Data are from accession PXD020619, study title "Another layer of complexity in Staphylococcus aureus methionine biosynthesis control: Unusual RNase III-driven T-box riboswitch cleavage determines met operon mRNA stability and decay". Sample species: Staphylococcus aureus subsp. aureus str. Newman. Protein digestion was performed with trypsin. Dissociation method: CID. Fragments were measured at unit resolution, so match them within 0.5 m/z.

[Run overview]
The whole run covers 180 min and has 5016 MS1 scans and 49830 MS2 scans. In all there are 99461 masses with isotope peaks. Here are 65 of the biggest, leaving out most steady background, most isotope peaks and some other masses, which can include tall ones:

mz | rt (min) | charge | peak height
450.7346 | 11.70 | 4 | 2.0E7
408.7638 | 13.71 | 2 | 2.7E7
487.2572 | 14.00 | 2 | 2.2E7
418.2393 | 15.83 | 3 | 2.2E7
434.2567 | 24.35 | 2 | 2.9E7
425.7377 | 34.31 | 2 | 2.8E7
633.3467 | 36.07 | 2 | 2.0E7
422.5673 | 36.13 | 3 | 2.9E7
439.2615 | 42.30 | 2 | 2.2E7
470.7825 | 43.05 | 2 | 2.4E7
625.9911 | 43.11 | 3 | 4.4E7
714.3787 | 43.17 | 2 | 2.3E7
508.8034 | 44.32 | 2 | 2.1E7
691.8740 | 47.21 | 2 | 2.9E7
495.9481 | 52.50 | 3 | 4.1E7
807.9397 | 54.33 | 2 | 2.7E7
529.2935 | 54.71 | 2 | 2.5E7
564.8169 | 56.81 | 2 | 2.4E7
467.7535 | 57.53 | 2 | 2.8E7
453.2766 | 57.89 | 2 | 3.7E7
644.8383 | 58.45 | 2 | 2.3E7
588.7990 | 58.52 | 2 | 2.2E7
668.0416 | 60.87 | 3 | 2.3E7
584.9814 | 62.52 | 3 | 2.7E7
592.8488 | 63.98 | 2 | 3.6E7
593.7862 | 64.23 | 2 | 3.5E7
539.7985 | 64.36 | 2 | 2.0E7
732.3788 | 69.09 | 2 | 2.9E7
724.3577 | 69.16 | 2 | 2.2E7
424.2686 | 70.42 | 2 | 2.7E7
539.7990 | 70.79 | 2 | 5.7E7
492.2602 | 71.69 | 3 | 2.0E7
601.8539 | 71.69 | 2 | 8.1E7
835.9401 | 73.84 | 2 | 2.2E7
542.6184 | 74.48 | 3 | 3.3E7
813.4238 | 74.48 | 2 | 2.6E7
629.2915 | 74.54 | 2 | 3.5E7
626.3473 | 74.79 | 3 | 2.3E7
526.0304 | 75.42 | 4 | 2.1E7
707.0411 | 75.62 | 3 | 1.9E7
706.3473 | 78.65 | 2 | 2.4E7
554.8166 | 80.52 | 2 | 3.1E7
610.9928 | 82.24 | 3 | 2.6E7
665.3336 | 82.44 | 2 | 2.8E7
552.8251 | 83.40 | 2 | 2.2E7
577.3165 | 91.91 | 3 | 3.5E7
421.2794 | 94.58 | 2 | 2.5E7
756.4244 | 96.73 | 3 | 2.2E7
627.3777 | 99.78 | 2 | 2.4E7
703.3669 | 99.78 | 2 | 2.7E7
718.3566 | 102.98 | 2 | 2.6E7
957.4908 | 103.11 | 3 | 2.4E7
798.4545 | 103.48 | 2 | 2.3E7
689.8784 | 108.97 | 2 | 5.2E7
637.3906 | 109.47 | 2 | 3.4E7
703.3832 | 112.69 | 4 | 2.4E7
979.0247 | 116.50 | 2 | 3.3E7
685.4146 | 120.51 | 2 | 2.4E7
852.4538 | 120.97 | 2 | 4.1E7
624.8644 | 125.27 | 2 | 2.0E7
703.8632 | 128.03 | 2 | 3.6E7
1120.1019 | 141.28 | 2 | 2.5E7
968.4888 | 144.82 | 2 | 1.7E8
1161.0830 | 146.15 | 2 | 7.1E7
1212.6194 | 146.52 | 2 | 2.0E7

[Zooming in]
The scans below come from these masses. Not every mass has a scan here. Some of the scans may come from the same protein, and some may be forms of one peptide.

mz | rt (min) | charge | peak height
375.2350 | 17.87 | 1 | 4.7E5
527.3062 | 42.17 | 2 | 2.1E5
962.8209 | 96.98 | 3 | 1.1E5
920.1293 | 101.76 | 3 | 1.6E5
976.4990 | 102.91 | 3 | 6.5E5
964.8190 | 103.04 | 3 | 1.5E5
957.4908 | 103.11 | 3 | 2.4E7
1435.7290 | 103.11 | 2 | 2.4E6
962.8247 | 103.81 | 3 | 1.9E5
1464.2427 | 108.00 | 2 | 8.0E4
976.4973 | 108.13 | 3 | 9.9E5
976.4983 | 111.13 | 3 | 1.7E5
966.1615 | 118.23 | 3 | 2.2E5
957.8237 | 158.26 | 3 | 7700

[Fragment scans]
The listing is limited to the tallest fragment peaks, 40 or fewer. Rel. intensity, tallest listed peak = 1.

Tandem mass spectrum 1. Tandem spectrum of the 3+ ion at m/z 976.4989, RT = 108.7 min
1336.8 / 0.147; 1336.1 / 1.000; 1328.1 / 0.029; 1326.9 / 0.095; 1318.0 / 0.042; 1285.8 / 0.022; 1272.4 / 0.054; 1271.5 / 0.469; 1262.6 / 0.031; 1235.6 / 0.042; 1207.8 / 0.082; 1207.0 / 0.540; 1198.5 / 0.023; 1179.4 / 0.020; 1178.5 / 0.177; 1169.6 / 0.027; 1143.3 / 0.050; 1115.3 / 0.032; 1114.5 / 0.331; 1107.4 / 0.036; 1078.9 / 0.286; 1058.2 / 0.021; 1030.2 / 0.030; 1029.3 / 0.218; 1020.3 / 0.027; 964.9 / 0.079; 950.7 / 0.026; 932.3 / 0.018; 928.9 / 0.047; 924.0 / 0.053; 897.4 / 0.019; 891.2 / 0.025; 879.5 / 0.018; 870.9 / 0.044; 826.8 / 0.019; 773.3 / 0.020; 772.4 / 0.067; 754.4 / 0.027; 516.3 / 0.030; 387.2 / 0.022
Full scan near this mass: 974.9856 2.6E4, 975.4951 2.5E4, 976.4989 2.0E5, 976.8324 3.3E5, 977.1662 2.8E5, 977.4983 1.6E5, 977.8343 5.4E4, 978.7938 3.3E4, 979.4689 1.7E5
Proposed peptides:
1) (cam)-SLEEGQAVEFEVVEGDRGPQAANVVKL, probability 65%
Ion assignments:
y19 2+ 1029.3
y20 2+ 1078.9
y21 2+ 1114.5
y23 2+ 1207.0
y24 2+ 1271.5
y25 2+ 1336.1
b3 387.2
b4 516.3
b7 772.4
b20 2+ 1107.4
b21 2+ 1143.3
b23 2+ 1235.6
y25-H2O 2+ 1326.9
b7-H2O 754.4
b22 2+ or y22 2+ 1178.5
b7 13C 773.3

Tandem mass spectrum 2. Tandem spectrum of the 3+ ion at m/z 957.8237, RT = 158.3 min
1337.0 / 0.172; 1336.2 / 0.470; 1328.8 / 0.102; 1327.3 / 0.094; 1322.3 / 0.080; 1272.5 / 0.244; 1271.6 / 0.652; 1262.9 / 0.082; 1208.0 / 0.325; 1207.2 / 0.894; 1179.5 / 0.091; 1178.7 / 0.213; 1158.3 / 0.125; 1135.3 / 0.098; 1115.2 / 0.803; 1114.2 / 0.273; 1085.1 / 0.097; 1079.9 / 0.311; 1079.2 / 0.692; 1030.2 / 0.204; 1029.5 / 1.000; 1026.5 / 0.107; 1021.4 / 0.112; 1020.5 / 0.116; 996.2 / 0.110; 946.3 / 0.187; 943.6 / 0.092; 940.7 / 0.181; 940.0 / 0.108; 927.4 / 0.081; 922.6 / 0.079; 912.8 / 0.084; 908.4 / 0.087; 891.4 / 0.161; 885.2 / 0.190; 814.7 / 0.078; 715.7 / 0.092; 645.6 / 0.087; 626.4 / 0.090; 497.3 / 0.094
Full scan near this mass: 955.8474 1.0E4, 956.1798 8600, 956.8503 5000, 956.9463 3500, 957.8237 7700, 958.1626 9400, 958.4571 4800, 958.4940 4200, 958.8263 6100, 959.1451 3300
Proposed peptides:
1) SLEEGQAVEFEVVEGDRGPQ(deam)AANVVKL, probability 50%
2) SLEEGQAVEFEVVEGDRGPQAAN(deam)VVKL, probability 35%
Ion assignments for the first candidate:
y9 940.7
y19 2+ 1029.5
y20 2+ 1079.2
y22 2+ 1178.7
y23 2+ 1207.2
y24 2+ 1271.6
y25 2+ 1336.2
b8 814.7
b9 943.6
b20 2+ 1079.9
b23 2+ 1208.0
y9-H2O 922.6
y24-H2O 2+ 1262.9
y25-H2O 2+ 1327.3
y6-NH3 or b6-H2O 626.4
y17 2+ or y25 3+ 891.4

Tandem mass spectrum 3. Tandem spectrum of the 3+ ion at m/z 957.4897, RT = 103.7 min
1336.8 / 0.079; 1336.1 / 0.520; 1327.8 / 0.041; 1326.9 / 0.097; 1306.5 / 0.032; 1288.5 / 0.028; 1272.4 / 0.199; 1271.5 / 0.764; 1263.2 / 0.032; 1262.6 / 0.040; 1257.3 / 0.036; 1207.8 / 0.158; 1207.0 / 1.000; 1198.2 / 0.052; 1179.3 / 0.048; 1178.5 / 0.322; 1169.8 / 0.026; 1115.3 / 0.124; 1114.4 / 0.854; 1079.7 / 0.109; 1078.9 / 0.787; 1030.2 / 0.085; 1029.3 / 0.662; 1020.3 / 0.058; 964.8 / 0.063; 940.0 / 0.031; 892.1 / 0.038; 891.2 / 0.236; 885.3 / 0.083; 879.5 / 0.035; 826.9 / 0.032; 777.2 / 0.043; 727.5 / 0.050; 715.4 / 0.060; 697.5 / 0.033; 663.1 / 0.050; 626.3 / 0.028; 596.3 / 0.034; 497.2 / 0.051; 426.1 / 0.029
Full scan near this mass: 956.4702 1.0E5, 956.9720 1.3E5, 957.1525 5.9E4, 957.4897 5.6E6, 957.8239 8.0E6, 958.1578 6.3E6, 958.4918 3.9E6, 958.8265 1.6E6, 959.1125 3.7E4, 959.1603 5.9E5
Proposed peptides:
1) SLEEGQAVEFEVVEGDRGPQAANVVKL, probability 99%
Ion assignments:
y13 2+ 663.1
y14 2+ 727.5
y15 2+ 777.2
y17 2+ 891.2
y18 2+ 964.8
y19 2+ 1029.3
y22 2+ 1178.5
y24 2+ 1271.5
y25 2+ 1336.1
b7 715.4
y25-H2O 2+ 1326.9
y25-NH3 3+ or y25-H2O 3+ 885.3
b20 2+ or y20 2+ 1078.9
y21 2+ or b21 2+ 1114.4
b23 2+ or y23 2+ 1207.0

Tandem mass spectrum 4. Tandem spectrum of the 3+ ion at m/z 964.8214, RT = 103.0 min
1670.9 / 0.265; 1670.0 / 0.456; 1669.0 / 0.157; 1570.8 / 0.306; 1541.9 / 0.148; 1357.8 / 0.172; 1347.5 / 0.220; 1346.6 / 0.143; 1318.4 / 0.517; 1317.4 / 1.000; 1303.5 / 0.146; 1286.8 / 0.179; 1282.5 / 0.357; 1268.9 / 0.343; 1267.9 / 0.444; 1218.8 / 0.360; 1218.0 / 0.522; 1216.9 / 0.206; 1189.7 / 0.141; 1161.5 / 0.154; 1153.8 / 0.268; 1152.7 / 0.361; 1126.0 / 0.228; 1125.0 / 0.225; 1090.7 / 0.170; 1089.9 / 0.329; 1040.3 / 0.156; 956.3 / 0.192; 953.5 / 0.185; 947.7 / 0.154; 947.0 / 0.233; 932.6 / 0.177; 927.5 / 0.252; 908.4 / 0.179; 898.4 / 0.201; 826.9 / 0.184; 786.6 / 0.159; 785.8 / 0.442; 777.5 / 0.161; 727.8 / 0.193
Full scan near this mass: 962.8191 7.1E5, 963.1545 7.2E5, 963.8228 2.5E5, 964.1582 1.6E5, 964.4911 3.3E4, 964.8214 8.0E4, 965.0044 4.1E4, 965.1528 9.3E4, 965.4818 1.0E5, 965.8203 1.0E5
Against scan 3, the neutral mass is about 22.00 Da heavier. The peaks in common include scan 3's y14 2+. Shifted by that mass, divided by the ion's charge: that scan's y19 2+ to 1040.3, y24 2+ to 1282.5, y25 2+ to 1346.6.
Proposed peptides:
1) SLEEGQAVEFEVVEGDRGPQAANVVKL with a sodium ion in place of a proton (+21.982 Da); the site is not settled, probability 90%
Ion assignments:
y11 1152.7
y14 2+ 727.8
y16 2+ 826.9
y19 2+ 1040.3
y21 2+ 1125.0
y24 2+ 1282.5
y25 2+ 1346.6
y25 3+ 898.4
b21 2+ 1126.0
b22 2+ 1161.5
b25 2+ 1317.4
y20 2+ or b20 2+ 1089.9
b23 2+ or y23 2+ 1218.0
y12 or b24 2+ 1267.9
y11 13C 1153.8

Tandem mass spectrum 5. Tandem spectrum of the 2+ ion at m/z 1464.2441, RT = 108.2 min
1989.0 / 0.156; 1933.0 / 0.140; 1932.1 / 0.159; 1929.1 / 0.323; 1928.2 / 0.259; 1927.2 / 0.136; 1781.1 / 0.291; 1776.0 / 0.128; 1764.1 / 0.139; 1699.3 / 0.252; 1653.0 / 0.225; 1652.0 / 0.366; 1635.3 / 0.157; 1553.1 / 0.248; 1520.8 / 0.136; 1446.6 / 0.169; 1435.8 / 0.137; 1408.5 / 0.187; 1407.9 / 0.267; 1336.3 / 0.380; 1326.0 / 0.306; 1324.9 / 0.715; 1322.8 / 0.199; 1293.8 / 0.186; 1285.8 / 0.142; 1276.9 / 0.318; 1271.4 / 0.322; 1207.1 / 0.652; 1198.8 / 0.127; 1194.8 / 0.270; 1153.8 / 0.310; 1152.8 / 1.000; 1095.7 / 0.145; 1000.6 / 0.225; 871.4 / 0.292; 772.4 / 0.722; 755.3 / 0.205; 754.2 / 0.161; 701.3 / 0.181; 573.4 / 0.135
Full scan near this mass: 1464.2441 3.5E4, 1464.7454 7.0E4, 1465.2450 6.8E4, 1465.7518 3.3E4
Relative to scan 3, the neutral mass is about 57.03 Da heavier. Shared peaks include scan 3's y24 2+. Moved by the same mass, divided by the ion's charge: scan 3's b7 to 772.4, y22 2+ to 1207.1 (y23 2+ here).
Proposed peptides:
1) (cam)-SLEEGQAVEFEVVEGDRGPQAANVVKL, probability 70%
Ion assignments:
y11 1152.8
y13 1324.9
y15 1553.1
y16 1652.0
y17 1781.1
y18 1928.2
y23 2+ 1207.1
y24 2+ 1271.4
b5 573.4
b6 701.3
b7 772.4
b8 871.4
b9 1000.6
b11 1276.9
b16 1776.0
b17 1932.1
b18 1989.0
y14-H2O 1435.8
y17-NH3 1764.1
b7-NH3 755.3
y11 13C 1153.8
y13 13C 1326.0
y16 13C 1653.0
y18 13C 1929.1
b17 13C 1933.0

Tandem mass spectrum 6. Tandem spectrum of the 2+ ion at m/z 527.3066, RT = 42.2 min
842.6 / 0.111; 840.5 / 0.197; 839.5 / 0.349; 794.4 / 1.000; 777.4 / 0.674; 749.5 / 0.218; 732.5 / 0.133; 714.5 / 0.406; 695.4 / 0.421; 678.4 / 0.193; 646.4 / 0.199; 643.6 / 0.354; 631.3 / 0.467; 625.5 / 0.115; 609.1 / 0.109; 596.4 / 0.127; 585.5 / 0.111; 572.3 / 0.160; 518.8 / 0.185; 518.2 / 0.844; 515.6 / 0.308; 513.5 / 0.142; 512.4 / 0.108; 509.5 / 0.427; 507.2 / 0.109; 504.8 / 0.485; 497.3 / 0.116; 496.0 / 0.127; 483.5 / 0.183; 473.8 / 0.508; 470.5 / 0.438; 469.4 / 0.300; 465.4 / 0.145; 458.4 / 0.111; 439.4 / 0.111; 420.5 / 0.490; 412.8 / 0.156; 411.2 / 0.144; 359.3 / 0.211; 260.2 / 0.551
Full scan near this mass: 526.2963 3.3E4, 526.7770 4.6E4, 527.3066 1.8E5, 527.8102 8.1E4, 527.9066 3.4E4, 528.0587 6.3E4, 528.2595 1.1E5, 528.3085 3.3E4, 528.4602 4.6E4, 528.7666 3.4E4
Proposed peptides:
1) (cam)-GPQAANVVKL, probability 80%
Ion assignments:
y2 260.2
y3 359.3
y4 458.4
y5 572.3
y6 643.6
y7 714.5
y8 842.6
y9 2+ 470.5
b4 411.2
b6 596.4
b7 695.4
b8 794.4
b7-NH3 678.4
p-H2O 2+ 518.2

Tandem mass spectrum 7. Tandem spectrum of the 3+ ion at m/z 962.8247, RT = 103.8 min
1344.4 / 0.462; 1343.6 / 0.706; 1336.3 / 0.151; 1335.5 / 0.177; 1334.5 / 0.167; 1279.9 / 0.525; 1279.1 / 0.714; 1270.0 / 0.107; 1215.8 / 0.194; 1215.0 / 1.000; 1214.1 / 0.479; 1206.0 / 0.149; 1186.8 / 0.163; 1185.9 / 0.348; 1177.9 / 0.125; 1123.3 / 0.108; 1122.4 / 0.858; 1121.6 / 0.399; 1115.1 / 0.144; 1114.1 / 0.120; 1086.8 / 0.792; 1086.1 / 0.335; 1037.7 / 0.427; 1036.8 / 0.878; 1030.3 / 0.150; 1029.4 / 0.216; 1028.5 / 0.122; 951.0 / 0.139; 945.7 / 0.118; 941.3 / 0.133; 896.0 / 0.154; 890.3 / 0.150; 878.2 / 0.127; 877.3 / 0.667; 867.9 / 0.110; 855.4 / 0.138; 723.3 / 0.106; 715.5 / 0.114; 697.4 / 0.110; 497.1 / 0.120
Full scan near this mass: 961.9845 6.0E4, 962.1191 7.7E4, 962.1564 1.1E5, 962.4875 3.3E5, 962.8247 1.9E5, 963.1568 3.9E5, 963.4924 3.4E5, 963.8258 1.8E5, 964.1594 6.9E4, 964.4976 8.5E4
Proposed peptides: no peptide assigned

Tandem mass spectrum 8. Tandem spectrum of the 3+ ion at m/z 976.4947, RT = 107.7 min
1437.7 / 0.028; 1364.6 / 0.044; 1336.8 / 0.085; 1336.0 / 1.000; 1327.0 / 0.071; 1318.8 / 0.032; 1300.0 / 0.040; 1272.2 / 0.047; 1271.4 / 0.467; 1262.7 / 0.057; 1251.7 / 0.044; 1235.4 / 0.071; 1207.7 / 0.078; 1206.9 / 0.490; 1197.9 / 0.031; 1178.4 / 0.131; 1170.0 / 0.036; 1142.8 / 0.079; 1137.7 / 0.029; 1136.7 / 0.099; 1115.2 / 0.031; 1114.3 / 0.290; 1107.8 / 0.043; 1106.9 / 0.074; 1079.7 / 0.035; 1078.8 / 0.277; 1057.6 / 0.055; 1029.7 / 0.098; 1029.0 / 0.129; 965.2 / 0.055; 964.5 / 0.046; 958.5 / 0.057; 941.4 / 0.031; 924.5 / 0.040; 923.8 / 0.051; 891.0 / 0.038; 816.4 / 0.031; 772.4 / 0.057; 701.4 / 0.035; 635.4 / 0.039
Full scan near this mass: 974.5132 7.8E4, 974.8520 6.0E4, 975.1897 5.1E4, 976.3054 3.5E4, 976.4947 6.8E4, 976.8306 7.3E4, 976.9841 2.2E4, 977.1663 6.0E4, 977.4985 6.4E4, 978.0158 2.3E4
Proposed peptides:
1) (cam)-SLEEGQAVEFEVVEGDRGPQAANVVKL, probability 35%
Ion assignments:
y18 2+ 964.5
y19 2+ 1029.0
y20 2+ 1078.8
y21 2+ 1114.3
y23 2+ 1206.9
y24 2+ 1271.4
y25 2+ 1336.0
b6 701.4
b7 772.4
y22 2+ or b22 2+ 1178.4

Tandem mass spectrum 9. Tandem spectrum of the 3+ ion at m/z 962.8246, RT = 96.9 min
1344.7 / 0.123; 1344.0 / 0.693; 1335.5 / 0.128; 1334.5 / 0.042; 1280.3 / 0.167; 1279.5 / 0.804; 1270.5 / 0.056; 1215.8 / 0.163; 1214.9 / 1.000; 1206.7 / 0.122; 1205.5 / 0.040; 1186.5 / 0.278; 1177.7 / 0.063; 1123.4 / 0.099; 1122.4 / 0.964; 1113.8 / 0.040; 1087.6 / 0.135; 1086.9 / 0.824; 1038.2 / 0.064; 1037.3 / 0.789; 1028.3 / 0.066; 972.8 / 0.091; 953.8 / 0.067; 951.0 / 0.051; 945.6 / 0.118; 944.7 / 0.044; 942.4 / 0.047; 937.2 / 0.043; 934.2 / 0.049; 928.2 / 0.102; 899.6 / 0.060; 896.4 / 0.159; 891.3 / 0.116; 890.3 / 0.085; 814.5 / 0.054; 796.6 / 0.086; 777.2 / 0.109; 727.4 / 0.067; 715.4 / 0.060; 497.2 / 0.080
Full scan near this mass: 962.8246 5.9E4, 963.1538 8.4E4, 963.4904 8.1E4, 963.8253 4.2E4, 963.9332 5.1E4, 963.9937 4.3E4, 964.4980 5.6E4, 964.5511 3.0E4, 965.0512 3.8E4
Proposed peptides: no reliable match

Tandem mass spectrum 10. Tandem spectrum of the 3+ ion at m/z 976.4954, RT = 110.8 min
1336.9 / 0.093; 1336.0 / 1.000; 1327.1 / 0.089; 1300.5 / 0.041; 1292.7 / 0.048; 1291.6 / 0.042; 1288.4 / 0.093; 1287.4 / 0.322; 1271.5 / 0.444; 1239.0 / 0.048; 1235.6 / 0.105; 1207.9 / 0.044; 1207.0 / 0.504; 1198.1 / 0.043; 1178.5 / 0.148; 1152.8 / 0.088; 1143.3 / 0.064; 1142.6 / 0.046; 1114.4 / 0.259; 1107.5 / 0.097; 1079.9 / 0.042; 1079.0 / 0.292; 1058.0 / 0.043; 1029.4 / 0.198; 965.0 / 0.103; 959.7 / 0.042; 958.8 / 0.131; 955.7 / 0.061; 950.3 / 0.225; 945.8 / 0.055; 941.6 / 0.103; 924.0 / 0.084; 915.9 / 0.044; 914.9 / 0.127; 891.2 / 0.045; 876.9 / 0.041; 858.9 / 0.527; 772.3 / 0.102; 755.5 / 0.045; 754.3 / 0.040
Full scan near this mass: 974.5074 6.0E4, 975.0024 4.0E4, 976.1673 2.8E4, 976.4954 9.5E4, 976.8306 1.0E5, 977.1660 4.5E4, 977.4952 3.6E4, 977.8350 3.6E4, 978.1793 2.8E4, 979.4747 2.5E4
Proposed peptides: no reliable match

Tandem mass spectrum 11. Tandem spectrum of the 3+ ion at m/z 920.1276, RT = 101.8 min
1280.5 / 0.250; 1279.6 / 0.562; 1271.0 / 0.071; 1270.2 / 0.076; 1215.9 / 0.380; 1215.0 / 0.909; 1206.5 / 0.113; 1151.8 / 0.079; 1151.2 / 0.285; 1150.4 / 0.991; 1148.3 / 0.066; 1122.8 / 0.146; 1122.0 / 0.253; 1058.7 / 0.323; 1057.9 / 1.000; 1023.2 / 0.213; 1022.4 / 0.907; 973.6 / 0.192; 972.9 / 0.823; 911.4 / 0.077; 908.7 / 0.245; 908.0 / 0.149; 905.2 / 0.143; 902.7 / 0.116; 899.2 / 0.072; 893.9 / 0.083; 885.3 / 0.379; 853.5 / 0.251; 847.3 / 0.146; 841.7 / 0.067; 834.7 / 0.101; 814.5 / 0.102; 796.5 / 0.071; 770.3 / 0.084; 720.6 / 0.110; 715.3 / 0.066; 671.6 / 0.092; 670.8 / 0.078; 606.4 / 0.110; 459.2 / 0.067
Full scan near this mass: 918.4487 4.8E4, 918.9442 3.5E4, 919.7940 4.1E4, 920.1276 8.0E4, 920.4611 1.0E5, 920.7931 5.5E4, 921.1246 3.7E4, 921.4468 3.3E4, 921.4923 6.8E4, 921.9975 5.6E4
Proposed peptides:
1) SLEEGQAVEFEVVEGDRGPQAAN(deam)VVK, probability 45%
2) SLEEGQAVEFEVVEGDRGPQ(deam)AANVVK, probability 25%
3) SLEEGQAVEFEVVEGDRGPQAANVVK via the M+1 peak, probability 5%
Ion assignments for the first candidate:
y13 2+ 671.6
y14 2+ 720.6
y15 2+ 770.3
y16 2+ 834.7
y17 2+ 908.7
y18 2+ 972.9
y19 2+ 1022.4
y20 2+ 1057.9
y21 2+ 1122.0
y23 2+ 1215.0
y24 2+ 1279.6
y24 3+ 853.5
b4 459.2
b7 715.3
b8 814.5
b8-H2O 796.5
b22 2+ or y22 2+ 1150.4

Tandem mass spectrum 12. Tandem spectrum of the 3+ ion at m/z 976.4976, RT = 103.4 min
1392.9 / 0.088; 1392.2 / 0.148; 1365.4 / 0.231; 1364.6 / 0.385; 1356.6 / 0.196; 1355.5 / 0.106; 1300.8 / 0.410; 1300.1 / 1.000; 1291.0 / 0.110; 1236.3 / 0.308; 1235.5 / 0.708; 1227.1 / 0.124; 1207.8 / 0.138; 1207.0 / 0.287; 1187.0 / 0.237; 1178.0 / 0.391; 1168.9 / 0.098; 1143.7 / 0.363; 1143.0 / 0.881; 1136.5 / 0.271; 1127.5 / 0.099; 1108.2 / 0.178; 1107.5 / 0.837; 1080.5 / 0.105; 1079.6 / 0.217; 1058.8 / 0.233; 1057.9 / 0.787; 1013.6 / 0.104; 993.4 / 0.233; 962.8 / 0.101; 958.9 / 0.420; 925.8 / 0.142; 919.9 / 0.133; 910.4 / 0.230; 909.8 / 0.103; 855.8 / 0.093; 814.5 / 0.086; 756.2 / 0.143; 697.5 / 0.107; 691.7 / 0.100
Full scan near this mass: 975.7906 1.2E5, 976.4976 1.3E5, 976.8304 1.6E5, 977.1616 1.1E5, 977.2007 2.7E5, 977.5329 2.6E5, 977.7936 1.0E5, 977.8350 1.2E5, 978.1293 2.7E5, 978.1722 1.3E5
Proposed peptides:
1) SLEEGQAVEFEVVEGDRGPQAANVVK(cam)L, probability 15%
2) SLEEGQAVEFEVVEGD(cam)RGPQAANVVKL, probability 10%
3) SLEEGQAVEFEVVE(cam)GDRGPQAANVVKL, probability 5%
Ion assignments for the first candidate:
y13 2+ 691.7
y14 2+ 756.2
y17 2+ 919.9
y18 2+ 993.4
y19 2+ 1057.9
y20 2+ 1107.5
y21 2+ 1143.0
y23 2+ 1235.5
y24 2+ 1300.1
y25 2+ 1364.6
b8 814.5
b23 2+ or y22 2+ 1207.0

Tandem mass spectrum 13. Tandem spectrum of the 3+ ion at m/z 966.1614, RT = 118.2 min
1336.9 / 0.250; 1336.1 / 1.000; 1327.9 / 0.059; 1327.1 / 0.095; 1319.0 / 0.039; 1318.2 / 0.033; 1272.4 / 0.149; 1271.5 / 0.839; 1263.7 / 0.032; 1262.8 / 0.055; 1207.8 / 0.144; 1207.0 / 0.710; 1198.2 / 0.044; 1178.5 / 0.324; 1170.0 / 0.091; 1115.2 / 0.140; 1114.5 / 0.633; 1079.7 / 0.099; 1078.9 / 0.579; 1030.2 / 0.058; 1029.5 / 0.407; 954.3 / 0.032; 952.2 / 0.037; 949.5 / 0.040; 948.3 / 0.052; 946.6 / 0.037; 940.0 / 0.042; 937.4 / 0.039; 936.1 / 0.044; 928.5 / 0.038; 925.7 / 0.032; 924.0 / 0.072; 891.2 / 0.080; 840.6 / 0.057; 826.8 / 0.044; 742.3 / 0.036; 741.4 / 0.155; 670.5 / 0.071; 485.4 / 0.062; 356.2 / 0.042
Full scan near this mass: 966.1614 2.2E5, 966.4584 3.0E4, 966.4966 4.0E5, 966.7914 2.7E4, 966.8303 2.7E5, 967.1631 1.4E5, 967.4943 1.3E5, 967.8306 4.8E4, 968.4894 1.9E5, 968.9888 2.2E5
Proposed peptides:
1) (+26)-SLEEGQAVEFEVVEGDRGPQAANVVKL, probability 40%
Ion assignments:
y16 2+ 826.8
y19 2+ 1029.5
y20 2+ 1078.9
y21 2+ 1114.5
y22 2+ 1178.5
y23 2+ 1207.0
y24 2+ 1271.5
y25 2+ 1336.1
b3 356.2
b4 485.4
b6 670.5
b7 741.4
b8 840.6
y17 2+ or y25 3+ 891.2
y25-H2O 2+ or y25-NH3 2+ 1327.1
b7 13C 742.3

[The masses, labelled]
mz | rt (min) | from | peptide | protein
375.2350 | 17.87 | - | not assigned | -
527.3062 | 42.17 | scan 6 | (cam)-GPQAANVVKL (uncertain) | cspA, if the peptide is right
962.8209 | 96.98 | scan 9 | not assigned | -
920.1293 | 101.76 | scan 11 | SLEEGQAVEFEVVEGDRGPQAAN(deam)VVK (only a guess) | cspA, if the peptide is right
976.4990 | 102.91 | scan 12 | SLEEGQAVEFEVVEGDRGPQAANVVK(cam)L (only a guess) | cspA, if the peptide is right
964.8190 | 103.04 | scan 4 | SLEEGQAVEFEVVEGDRGPQAANVVKL, carrying a sodium ion in place of a proton (+21.982 Da) at an undetermined site | cspA
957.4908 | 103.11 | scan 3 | SLEEGQAVEFEVVEGDRGPQAANVVKL | cspA
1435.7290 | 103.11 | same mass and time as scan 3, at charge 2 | SLEEGQAVEFEVVEGDRGPQAANVVKL | cspA
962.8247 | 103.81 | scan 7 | not assigned | -
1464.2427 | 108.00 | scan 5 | (cam)-SLEEGQAVEFEVVEGDRGPQAANVVKL (uncertain) | cspA, if the peptide is right
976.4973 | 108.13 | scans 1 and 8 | (cam)-SLEEGQAVEFEVVEGDRGPQAANVVKL (uncertain) | cspA, if the peptide is right
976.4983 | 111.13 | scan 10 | not assigned | -
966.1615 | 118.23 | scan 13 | (+26)-SLEEGQAVEFEVVEGDRGPQAANVVKL (only a guess) | cspA, if the peptide is right
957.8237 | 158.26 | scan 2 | SLEEGQAVEFEVVEGDRGPQ(deam)AANVVKL (site uncertain) | cspA